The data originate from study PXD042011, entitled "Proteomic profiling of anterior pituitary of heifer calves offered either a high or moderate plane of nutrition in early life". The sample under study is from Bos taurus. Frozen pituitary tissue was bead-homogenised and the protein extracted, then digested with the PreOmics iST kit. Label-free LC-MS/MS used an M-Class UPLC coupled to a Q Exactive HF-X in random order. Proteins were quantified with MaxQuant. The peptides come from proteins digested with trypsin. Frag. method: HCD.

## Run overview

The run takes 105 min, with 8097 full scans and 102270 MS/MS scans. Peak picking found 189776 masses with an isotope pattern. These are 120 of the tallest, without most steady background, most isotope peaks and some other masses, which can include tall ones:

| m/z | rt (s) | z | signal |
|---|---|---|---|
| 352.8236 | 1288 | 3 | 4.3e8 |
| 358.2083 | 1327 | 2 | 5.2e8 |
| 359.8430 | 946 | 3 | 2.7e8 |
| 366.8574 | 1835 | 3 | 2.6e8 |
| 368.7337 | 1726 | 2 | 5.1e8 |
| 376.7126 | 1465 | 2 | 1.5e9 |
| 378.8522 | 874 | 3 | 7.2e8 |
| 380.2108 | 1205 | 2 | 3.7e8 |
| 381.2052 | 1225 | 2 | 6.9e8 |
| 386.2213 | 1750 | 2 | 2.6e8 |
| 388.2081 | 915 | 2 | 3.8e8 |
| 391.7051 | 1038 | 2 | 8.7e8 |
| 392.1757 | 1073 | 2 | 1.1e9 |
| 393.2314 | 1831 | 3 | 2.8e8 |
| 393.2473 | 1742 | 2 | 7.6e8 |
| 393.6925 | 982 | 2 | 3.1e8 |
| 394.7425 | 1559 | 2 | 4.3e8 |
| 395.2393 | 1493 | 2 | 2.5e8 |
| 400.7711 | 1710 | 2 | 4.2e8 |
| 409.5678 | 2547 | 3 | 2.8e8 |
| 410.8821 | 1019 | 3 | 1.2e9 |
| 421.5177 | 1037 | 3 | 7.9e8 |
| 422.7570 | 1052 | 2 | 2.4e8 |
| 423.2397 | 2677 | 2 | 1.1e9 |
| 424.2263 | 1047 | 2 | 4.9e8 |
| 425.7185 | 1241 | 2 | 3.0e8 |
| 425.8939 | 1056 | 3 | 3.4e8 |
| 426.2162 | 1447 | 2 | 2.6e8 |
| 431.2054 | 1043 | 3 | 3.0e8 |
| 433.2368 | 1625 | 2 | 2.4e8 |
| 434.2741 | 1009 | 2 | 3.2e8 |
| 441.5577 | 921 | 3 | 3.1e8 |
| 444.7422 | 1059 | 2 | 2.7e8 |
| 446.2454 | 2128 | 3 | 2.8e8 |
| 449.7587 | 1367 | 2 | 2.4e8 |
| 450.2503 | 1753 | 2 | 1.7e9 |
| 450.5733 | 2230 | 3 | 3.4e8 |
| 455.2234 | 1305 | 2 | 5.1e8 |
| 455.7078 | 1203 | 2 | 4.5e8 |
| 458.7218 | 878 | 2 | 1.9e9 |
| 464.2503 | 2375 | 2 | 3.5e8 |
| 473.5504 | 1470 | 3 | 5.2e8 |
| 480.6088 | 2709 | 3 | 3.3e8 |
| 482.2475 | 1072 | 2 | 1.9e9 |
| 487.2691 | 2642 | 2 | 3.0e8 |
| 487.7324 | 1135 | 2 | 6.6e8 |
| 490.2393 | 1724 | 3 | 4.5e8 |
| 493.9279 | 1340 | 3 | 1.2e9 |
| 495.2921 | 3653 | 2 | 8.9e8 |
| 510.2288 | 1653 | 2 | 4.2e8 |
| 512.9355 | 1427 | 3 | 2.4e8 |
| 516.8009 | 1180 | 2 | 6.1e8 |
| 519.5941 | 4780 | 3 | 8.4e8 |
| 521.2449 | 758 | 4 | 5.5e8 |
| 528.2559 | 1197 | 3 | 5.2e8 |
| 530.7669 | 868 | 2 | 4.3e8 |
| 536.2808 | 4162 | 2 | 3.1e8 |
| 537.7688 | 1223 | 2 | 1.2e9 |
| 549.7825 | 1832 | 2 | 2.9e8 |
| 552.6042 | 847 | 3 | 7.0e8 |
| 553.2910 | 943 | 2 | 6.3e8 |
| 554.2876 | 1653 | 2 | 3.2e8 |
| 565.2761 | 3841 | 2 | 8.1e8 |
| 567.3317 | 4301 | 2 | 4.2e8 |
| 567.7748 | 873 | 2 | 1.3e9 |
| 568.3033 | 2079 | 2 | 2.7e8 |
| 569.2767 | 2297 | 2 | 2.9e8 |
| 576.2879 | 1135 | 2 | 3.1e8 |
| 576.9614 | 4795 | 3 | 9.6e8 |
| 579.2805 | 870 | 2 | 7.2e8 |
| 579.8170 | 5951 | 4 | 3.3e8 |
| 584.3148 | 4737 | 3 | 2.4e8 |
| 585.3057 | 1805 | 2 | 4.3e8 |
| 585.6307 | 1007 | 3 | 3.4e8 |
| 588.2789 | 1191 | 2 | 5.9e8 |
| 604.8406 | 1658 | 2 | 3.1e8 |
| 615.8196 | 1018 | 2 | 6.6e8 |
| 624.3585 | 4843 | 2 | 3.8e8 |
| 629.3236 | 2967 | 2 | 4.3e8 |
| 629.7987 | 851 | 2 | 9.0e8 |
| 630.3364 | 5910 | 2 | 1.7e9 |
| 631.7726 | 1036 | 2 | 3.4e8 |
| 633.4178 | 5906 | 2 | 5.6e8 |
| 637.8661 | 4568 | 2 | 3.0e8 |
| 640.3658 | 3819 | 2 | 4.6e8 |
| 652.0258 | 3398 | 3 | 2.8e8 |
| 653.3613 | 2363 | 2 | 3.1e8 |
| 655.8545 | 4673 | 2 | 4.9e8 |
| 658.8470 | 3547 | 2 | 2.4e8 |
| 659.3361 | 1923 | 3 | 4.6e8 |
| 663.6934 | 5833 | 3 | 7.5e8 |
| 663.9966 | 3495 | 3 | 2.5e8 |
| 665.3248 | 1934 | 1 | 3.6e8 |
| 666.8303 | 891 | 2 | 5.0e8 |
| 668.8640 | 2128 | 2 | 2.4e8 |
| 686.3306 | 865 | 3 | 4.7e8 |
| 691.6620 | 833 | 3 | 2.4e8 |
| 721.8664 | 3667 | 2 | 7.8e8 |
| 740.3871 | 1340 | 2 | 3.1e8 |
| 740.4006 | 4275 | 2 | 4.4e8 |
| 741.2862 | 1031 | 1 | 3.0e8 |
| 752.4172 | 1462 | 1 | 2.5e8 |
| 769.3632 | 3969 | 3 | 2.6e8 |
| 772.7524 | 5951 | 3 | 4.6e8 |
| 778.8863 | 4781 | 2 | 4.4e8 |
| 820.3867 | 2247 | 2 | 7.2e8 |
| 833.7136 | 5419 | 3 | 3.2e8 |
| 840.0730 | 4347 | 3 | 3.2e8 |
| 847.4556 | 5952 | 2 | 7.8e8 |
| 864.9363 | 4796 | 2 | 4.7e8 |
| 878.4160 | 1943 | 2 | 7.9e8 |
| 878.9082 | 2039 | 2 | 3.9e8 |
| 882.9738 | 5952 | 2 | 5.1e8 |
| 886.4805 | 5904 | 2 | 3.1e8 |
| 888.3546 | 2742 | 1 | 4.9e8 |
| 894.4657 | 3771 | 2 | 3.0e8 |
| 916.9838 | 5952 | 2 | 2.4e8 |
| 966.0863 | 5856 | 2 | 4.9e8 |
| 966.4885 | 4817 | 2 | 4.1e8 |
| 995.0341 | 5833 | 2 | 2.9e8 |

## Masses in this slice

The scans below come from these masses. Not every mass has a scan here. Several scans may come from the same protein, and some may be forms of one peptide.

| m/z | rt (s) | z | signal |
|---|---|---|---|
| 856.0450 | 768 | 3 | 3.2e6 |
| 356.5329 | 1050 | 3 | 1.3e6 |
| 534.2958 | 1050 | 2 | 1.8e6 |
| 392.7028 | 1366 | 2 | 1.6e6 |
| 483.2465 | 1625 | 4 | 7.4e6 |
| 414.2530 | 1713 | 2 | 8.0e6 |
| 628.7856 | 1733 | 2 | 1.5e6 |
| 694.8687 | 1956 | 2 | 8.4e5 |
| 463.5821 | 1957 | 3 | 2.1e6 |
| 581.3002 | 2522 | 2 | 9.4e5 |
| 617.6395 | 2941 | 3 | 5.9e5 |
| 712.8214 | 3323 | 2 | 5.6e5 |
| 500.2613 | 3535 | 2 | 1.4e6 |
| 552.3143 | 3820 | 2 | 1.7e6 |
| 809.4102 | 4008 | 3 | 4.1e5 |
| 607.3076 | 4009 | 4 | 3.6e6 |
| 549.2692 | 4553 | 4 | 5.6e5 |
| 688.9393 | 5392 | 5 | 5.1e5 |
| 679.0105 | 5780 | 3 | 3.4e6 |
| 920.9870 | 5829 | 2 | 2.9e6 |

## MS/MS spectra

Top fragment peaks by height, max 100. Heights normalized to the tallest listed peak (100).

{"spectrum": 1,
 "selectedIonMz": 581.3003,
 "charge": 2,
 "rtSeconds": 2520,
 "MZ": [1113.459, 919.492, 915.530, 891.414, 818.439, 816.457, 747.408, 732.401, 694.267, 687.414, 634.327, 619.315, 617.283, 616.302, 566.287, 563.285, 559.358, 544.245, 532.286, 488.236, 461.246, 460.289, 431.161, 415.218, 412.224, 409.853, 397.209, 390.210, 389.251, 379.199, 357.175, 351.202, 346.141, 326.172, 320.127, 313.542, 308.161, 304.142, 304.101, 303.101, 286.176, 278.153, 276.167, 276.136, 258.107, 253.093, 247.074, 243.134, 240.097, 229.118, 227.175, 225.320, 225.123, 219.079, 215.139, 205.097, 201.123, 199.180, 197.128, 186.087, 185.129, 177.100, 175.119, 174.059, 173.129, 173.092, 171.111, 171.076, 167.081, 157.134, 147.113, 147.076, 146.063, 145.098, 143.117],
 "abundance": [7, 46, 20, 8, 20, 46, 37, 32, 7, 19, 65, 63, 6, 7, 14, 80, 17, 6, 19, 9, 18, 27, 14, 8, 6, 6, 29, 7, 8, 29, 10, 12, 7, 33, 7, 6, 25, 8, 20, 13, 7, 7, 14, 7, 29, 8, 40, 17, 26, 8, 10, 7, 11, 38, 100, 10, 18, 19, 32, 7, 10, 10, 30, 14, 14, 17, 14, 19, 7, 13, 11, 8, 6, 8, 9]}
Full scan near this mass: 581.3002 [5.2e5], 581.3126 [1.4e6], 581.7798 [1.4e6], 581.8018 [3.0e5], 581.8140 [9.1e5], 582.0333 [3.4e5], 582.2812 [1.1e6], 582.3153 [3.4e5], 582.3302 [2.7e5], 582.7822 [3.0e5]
Suggested sequence: DMVEQVAITR, 99%
What each peak is:
- y1, 175.119
- a2, 219.079
- b2, 247.074
- y2, 276.167
- b3, 346.141
- y3, 389.251
- y4, 460.289
- y5, 559.358
- y6, 687.414
- y7, 816.457
- y8, 915.530
Probably co-isolated: EITALAPSTMK, 2+, precursor 581.31. Ions: y1 147.113, b2 243.134, y2 278.153, y3 379.199, b4 415.218, y5 563.285, y6 634.327, y7 747.408, y8 818.439, y9 919.492

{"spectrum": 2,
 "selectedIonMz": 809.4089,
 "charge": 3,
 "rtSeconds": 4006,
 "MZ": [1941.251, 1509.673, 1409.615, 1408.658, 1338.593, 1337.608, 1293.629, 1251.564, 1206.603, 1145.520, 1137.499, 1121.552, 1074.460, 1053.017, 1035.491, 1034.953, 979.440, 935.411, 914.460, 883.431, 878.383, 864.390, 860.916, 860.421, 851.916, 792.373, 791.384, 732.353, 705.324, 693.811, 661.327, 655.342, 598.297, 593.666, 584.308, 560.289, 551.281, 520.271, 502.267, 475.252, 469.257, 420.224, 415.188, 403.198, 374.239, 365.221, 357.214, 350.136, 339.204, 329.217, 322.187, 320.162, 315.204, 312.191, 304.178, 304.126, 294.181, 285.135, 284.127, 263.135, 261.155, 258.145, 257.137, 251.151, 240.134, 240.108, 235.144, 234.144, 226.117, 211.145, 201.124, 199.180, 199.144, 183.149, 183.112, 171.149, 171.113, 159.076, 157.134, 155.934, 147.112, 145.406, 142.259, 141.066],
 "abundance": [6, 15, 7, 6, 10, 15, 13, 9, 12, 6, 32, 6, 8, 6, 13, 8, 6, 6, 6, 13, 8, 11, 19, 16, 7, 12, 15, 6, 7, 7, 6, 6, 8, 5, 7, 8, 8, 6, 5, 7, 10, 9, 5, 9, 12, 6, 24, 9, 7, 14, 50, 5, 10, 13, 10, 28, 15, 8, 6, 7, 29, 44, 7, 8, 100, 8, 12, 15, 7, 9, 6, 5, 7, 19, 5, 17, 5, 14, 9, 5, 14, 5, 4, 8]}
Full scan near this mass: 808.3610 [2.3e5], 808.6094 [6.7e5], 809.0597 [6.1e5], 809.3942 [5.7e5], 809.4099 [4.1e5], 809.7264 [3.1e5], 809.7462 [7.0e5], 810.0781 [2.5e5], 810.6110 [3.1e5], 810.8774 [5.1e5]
Suggested sequence: ALHFEGVEIHSGFQSLNADINK, 90%
What each peak is:
- y1, 147.112
- a2, 157.134
- y2, 261.155
- b3-H2O, 304.178
- b3, 322.187
- y3-NH3, 357.214
- y3, 374.239
- b4, 469.257
- b5, 598.297
- b8, 883.431
- y19++, 1053.017
- y20++, 1121.552
- y11, 1206.603
- y12, 1293.629

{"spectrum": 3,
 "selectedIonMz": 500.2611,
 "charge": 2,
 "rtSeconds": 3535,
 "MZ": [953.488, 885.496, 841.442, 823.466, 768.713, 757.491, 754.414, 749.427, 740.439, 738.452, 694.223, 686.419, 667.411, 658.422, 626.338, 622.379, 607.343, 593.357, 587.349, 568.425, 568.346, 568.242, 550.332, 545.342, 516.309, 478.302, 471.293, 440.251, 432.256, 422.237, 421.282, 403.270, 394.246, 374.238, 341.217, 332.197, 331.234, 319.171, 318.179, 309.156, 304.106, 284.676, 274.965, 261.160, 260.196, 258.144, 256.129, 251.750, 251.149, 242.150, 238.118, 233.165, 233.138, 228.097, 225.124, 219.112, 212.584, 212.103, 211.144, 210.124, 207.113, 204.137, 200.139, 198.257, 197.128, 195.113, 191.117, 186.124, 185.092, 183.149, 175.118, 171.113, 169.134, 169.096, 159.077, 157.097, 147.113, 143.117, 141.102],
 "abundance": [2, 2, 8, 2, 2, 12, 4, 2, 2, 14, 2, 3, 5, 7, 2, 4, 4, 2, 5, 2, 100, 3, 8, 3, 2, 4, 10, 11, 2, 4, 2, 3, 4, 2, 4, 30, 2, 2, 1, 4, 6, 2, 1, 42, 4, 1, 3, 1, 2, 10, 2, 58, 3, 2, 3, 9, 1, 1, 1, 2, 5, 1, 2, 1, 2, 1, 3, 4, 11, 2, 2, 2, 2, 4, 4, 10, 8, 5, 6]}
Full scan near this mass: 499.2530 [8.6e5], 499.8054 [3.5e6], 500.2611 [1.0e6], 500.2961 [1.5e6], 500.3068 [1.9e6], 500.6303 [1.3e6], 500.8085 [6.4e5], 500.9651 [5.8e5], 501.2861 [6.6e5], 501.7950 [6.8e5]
Suggested sequence: GTSFEFALK, 90%
What each peak is:
- y1, 147.113
- b2, 159.077
- b3-H2O, 228.097
- y2, 260.196
- y3, 331.234
- y4, 478.302
- y5, 607.343
- y6, 754.414
- y7, 841.442

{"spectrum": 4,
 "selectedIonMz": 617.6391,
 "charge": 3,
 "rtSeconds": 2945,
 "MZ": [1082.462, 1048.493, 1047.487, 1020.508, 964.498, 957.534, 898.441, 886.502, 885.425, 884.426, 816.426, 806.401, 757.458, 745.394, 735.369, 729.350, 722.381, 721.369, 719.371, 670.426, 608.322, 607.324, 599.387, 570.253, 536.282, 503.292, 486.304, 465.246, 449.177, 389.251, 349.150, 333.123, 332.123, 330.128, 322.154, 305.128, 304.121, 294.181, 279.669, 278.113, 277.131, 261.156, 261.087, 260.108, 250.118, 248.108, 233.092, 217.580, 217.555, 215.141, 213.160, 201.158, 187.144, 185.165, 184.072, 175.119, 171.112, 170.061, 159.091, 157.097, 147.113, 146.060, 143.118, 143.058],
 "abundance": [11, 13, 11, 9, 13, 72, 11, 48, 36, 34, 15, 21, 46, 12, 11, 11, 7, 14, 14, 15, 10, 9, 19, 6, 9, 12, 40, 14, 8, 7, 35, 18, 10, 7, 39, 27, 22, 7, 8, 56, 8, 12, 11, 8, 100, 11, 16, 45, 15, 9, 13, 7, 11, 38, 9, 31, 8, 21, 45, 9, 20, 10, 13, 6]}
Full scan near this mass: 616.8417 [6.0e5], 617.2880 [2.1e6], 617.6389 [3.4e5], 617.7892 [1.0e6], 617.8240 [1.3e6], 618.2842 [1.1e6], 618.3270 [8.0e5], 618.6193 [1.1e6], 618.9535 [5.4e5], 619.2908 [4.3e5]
Suggested sequence: LGAHQLDYFSTDTQVR, 90%
What each peak is:
- a2, 143.118
- b2, 171.112
- y1, 175.119
- y4, 503.292
- y6, 719.371
- b7, 735.369
- y7, 806.401
- b8, 898.441

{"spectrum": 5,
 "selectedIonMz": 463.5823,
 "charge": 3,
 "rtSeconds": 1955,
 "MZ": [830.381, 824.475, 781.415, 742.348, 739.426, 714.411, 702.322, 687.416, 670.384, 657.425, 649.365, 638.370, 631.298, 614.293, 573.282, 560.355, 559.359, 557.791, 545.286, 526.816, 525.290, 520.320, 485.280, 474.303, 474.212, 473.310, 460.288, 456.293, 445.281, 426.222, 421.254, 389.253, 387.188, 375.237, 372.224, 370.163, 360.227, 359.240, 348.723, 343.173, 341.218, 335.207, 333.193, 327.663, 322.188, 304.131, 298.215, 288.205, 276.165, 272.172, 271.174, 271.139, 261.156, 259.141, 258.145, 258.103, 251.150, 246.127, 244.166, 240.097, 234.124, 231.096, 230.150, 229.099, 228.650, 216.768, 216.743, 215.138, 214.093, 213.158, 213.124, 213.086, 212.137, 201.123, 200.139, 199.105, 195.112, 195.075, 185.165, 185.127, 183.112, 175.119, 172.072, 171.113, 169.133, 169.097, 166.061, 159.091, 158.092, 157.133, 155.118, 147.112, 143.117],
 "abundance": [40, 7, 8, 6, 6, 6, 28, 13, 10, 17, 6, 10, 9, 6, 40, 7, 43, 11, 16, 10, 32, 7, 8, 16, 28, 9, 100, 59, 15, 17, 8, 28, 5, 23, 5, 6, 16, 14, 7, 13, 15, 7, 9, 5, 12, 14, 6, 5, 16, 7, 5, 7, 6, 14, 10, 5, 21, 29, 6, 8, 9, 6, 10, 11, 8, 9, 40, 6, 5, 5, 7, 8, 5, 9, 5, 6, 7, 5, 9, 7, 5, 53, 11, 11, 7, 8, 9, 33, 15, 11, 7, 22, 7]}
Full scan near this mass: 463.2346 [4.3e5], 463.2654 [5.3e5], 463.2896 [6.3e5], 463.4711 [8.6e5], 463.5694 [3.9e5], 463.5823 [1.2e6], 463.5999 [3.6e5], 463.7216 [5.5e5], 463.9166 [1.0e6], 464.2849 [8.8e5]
Against scan 1, this peptide measures about 227.14 Da heavier. The peaks in common include that scan's y1, y2, y3, y4, y5 and y6. Shifted by that mass: scan 1's b2 to 474.212 (b4 here), b3 to 573.282 (b5 here).
Suggested sequence: ARDMVEQVAITR, 99%
What each peak is:
- y1-NH3, 158.092
- y1, 175.119
- b4-NH3++, 229.099
- y2-NH3, 259.141
- y5-H2O++, 271.174
- y2, 276.165
- y6-H2O++, 335.207
- b3, 343.173
- y3-NH3, 372.224
- y3, 389.253
- y4, 460.288
- b4, 474.212
- a5, 545.286
- y5, 559.359
- b5, 573.282
- y6-NH3, 670.384
- y6, 687.416
- b6, 702.322
- b7, 830.381

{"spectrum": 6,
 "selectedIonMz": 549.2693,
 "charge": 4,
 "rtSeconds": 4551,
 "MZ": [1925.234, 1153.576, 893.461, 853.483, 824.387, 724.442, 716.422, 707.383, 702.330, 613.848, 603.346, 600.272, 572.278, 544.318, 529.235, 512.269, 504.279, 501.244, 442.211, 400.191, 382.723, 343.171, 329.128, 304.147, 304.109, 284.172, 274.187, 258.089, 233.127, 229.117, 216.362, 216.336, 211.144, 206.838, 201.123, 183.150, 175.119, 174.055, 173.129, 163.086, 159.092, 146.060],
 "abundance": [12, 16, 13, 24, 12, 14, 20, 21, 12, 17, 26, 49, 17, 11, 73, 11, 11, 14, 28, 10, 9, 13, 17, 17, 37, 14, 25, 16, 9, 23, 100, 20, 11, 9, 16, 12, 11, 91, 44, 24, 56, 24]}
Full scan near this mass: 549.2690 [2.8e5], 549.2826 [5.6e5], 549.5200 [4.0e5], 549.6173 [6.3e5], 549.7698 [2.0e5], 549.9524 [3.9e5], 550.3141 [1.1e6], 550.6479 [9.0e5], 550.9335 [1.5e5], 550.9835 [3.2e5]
Suggested sequence: RADGEAPC[Carbamidomethyl]ALPYWYFLHK, 99%
What each peak is:
- imm. W, 159.092
- b3-H2O++, 163.086
- y2, 284.172
- internal APC[Carbamidomethyl], 329.128
- b3, 343.171
- b4, 400.191
- internal PC[Carbamidomethyl]AL, 442.211
- b5, 529.235
- y4, 544.318
- a6, 572.278
- b6, 600.272
- y5, 707.383
- y6, 893.461
- y8, 1153.576

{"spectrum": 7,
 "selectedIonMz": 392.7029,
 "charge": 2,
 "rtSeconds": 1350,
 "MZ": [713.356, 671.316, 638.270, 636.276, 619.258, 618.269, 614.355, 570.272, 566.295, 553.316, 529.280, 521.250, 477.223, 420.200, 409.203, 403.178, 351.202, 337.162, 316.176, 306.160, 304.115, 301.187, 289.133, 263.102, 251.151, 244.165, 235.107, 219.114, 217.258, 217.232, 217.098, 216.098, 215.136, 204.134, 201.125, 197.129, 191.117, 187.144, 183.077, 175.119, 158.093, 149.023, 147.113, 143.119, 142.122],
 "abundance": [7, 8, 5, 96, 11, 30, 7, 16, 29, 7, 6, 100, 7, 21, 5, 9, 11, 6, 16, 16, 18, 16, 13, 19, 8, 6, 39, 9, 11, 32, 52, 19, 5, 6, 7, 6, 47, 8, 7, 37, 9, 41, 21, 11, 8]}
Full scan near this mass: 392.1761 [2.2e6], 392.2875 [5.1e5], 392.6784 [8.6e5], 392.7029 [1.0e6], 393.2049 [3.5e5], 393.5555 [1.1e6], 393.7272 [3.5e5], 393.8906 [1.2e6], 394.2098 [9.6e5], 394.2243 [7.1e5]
Suggested sequence: AFSQFGK, 70%; or something else, 30%
What each peak is:
- y1, 147.113
- a2, 191.117
- y2, 204.134
- b2, 219.114
- y3, 351.202
- y5, 566.295
- y6, 713.356

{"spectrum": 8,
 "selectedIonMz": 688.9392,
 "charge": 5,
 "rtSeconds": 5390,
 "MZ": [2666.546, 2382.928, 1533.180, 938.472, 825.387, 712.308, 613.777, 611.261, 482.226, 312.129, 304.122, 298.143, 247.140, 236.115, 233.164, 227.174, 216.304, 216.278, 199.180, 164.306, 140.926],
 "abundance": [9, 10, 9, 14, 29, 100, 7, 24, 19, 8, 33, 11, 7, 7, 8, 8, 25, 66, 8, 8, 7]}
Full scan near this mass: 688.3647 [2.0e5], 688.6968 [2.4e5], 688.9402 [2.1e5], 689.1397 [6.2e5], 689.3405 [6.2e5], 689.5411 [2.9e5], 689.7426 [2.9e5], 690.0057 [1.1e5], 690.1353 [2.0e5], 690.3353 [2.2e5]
Suggested sequence: SSHAVELAC[Carbamidomethyl]RDPSQVEHLASSLQLITEC[Carbamidomethyl]FR, 60%; or something else, 40%
What each peak is:
- internal LI-CO, 199.180
- internal LI, 227.174
- b3, 312.129
- y3, 482.226
- y4, 611.261
- b11++, 613.777
- y5, 712.308
- y6, 825.387
- y7, 938.472

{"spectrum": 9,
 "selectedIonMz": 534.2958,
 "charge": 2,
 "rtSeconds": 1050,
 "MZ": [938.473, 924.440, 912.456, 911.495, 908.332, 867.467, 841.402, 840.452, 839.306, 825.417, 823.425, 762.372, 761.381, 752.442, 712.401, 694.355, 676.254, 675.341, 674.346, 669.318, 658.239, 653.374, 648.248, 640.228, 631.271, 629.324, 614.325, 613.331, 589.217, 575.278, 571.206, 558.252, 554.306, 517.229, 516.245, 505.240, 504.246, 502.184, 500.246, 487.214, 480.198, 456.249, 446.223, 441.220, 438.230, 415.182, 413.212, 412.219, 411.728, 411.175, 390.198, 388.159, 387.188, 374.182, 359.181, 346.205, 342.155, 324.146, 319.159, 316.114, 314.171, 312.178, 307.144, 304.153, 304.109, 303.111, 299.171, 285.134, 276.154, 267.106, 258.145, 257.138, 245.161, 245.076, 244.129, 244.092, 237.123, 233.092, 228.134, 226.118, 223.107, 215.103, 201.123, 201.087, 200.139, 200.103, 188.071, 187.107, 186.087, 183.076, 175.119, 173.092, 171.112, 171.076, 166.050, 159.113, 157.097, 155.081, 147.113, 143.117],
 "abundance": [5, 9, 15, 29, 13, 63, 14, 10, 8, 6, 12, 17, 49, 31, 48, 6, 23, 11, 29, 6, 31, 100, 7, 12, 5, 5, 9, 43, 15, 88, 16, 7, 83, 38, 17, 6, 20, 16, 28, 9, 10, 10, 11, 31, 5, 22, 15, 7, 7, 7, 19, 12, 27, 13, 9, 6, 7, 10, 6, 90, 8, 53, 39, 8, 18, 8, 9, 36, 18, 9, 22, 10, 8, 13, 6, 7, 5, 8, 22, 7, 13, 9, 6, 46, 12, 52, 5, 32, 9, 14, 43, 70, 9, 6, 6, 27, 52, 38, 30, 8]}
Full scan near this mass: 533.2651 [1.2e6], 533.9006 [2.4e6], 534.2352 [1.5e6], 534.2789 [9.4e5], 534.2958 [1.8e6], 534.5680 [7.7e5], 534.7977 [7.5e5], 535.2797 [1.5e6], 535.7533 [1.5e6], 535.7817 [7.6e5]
Suggested sequence: GVAQVISHEK, 99%
What each peak is:
- y1, 147.113
- b2, 157.097
- a3, 200.139
- b3, 228.134
- y2-H2O, 258.145
- y2, 276.154
- y7-H2O++, 411.728
- y7-NH3++, 412.219
- y3, 413.212
- b5-NH3, 438.230
- y8++, 456.249
- y4, 500.246
- y5, 613.331
- y6, 712.401
- y7-NH3, 823.425
- y7, 840.452
- y8, 911.495
Probably co-isolated: HFGC[Carbamidomethyl]SSYSVANNEK, 3+, precursor 533.90. Ions: b2 285.134, b3 342.155, y3 390.198, b4 502.184, y5 575.278, b5 589.217, y6 674.346, b6 676.254, y7 761.381, y8 924.440

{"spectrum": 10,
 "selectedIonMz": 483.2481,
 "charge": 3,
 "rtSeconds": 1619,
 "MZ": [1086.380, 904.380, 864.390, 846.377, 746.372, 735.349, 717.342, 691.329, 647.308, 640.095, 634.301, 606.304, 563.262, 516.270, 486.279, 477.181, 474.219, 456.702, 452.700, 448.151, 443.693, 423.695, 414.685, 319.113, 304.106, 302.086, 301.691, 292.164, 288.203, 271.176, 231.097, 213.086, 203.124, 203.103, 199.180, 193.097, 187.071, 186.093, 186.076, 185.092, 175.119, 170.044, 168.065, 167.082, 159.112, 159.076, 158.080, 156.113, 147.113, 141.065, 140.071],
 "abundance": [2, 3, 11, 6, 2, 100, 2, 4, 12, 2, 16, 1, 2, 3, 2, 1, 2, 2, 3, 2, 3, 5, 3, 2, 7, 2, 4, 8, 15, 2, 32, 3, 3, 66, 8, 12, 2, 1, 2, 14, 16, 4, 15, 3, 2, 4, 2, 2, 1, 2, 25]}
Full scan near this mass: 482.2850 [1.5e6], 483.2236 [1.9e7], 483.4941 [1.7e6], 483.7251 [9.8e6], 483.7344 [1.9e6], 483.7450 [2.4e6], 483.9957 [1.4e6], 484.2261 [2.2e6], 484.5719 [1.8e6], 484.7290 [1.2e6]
Suggested sequence: no reliable match

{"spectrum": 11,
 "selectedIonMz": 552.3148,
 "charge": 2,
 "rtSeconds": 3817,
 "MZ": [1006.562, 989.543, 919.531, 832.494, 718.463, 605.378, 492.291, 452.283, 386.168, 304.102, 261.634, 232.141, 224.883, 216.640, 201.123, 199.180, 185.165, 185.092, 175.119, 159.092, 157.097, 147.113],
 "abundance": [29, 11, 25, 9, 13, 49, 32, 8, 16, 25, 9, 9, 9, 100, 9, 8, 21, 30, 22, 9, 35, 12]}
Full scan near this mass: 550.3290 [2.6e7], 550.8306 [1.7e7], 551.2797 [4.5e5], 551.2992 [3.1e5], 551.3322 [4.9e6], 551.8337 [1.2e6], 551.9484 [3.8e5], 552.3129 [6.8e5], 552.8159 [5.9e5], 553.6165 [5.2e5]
Suggested sequence: PSSNILFLGR, 99%
What each peak is:
- a2, 157.097
- y1, 175.119
- b2, 185.092
- y2, 232.141
- b4, 386.168
- y4, 492.291
- y5, 605.378
- y6, 718.463
- y7, 832.494
- y8, 919.531
- y9-NH3, 989.543
- y9, 1006.562

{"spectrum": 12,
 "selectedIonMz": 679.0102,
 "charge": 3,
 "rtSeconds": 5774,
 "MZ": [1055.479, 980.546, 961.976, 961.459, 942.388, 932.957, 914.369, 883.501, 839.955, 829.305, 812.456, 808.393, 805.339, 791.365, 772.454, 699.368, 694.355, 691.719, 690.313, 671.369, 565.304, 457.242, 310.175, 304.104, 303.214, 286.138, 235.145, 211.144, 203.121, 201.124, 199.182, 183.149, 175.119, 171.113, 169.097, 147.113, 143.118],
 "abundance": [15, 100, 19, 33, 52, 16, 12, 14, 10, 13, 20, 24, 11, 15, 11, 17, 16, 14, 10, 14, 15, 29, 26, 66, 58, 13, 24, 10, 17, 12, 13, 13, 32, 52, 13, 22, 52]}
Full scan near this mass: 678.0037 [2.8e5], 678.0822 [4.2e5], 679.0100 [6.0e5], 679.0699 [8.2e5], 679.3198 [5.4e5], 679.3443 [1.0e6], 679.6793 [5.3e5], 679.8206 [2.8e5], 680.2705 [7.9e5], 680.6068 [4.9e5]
Suggested sequence: IGDQEFDHLPALLEFYK, 99%
What each peak is:
- a2, 143.118
- y1, 147.113
- internal PA, 169.097
- b2, 171.113
- internal LP-CO, 183.149
- internal LP, 211.144
- b3, 286.138
- y2, 310.175
- y3, 457.242
- b6, 690.313
- y5, 699.368
- b7, 805.339
- y6, 812.456
- y7, 883.501
- y15++, 932.957
- b8, 942.388
- y16++, 961.459
- y8, 980.546
- b9, 1055.479

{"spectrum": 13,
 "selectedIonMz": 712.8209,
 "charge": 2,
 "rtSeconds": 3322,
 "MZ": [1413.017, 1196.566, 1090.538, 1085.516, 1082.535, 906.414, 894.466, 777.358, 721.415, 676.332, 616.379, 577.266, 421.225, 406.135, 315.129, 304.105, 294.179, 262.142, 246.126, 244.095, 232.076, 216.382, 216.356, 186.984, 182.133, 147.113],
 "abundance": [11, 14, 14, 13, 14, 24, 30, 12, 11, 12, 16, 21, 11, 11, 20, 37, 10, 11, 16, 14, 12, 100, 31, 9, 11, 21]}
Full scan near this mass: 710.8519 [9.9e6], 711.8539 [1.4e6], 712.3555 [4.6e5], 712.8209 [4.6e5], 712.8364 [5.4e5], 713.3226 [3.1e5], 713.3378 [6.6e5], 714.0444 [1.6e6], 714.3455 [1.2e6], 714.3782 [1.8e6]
Suggested sequence: SSC[Carbamidomethyl]ALETVWEDK, 99%
What each peak is:
- y1, 147.113
- y2, 262.142
- b4, 406.135
- y4, 577.266
- y5, 676.332
- y7, 906.414
- y9, 1090.538

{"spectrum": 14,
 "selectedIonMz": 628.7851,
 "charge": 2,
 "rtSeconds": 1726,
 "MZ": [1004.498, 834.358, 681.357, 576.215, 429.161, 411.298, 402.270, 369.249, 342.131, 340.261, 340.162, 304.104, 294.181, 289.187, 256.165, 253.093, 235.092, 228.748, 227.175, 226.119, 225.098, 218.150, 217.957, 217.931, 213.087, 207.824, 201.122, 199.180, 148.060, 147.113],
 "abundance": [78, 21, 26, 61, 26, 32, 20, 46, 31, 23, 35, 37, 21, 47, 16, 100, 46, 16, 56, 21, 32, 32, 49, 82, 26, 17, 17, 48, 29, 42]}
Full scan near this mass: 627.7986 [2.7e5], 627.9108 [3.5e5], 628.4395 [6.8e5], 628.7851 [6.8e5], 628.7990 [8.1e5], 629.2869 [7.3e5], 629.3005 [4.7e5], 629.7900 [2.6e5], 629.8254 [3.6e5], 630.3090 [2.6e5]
Suggested sequence: IIDPQNPDESE, 90%
What each peak is:
- y1, 148.060
- a2, 199.180
- b2, 227.175
- y2, 235.092
- internal PQN, 340.162
- internal PDE, 342.131
- internal PDES, 429.161
- y5, 576.215
- b6, 681.357

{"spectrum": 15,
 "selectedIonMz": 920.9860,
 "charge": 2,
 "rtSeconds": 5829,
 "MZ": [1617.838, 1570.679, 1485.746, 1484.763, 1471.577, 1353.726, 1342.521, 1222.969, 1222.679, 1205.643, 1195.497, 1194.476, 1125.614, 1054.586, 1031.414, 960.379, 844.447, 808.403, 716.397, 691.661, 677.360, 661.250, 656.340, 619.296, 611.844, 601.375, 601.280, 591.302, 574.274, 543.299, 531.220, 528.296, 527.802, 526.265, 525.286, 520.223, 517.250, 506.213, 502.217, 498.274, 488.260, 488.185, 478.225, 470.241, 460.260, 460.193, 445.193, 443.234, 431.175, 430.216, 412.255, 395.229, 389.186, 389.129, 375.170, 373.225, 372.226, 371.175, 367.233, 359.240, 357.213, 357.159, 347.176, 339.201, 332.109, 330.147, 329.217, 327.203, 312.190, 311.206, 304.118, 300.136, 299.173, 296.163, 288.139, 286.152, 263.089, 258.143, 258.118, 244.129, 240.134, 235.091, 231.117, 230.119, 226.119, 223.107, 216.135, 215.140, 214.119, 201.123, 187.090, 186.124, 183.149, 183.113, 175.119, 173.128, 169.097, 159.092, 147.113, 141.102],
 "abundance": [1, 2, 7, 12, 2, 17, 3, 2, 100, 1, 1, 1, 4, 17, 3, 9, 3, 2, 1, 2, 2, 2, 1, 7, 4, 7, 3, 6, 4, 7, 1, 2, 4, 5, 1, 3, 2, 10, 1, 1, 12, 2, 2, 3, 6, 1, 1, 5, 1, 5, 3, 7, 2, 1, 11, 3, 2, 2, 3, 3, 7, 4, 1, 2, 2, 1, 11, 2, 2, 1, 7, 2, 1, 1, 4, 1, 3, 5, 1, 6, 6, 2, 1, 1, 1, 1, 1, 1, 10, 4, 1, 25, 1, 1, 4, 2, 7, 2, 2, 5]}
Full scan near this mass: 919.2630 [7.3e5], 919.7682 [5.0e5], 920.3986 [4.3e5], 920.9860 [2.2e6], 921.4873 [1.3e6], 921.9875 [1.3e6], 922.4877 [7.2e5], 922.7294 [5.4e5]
Suggested sequence: LSGVMMPAPIQDLEALR, 99%
What each peak is:
- internal PA-CO, 141.102
- internal PA, 169.097
- a2, 173.128
- y1, 175.119
- b2-H2O, 183.113
- b2, 201.123
- internal SGV-H2O, 226.119
- internal VM, 231.117
- internal MM-CO, 235.091
- b3-H2O, 240.134
- internal SGV, 244.129
- b3, 258.143
- internal MM, 263.089
- internal GVM, 288.139
- internal MPA, 300.136
- a4, 329.217
- b4-H2O, 339.201
- b4, 357.213
- y3, 359.240
- internal SGVM, 375.170
- internal MMPA, 431.175
- a5, 460.260
- b5-H2O, 470.241
- b5, 488.260
- y9++, 527.802
- a6, 591.302
- b6-H2O, 601.280
- y5, 601.375
- y11++, 611.844
- b6, 619.296
- y12++, 677.360
- y6, 716.397
- y7, 844.447
- y9, 1054.586
- y10, 1125.614
- y11-NH3, 1205.643
- y11, 1222.679
- y12, 1353.726
- y13, 1484.763

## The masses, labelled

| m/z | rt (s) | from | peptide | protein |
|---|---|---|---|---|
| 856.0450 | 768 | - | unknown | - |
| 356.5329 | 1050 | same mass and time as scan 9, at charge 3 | GVAQVISHEK | PRSS8 |
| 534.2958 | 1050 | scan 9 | GVAQVISHEK | PRSS8 |
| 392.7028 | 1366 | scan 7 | AFSQFGK (uncertain) | SYNCRIP, if the peptide is right |
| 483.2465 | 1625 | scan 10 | unknown | - |
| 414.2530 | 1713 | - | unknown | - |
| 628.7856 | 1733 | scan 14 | IIDPQNPDESE | CRKL |
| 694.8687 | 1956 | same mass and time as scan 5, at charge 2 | ARDMVEQVAITR | OGDH |
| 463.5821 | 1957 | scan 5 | ARDMVEQVAITR | OGDH |
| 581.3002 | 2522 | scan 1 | DMVEQVAITR | OGDH |
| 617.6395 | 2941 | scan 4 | LGAHQLDYFSTDTQVR | PRSS8 |
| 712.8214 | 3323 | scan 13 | SSC[Carbamidomethyl]ALETVWEDK | eef1d |
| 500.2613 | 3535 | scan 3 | GTSFEFALK | PARK7 |
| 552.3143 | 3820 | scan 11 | PSSNILFLGR | SERPINB1 |
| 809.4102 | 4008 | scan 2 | ALHFEGVEIHSGFQSLNADINK | SERPINB1 |
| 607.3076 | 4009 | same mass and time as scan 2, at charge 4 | ALHFEGVEIHSGFQSLNADINK | SERPINB1 |
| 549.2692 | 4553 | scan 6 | RADGEAPC[Carbamidomethyl]ALPYWYFLHK | eef1d |
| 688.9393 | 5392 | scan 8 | SSHAVELAC[Carbamidomethyl]RDPSQVEHLASSLQLITEC[Carbamidomethyl]FR (uncertain) | ATXN10, if the peptide is right |
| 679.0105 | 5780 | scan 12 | IGDQEFDHLPALLEFYK | CRKL |
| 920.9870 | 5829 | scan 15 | LSGVMMPAPIQDLEALR | ATXN10 |

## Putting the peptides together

- Scans 1 and 5: 2 peptides of 2-oxoglutarate dehydrogenase complex component E1 (OGDH, Q148N0). These scans cover residues 918-929 of its 1023 residues.
- Scans 2 and 11: 2 peptides of Leukocyte elastase inhibitor (SERPINB1, Q1JPB0). These scans cover residues 57-78 and 364-373 of its 377 residues.
- Scans 4 and 9: 2 peptides of tryptase (PRSS8, A0AAA9TPD0). These scans cover residues 103-128 of its 345 residues.
- Scans 6 and 13: 2 peptides of Elongation factor 1-delta (eef1d, L7R4Y6). These scans cover residues 49-60 and 328-345 of its 680 residues.
- Scans 12 and 14: 2 peptides of Crk-like protein (CRKL, A0AAA9RVE1). These scans cover residues 73-89 and 292-302 of its 302 residues.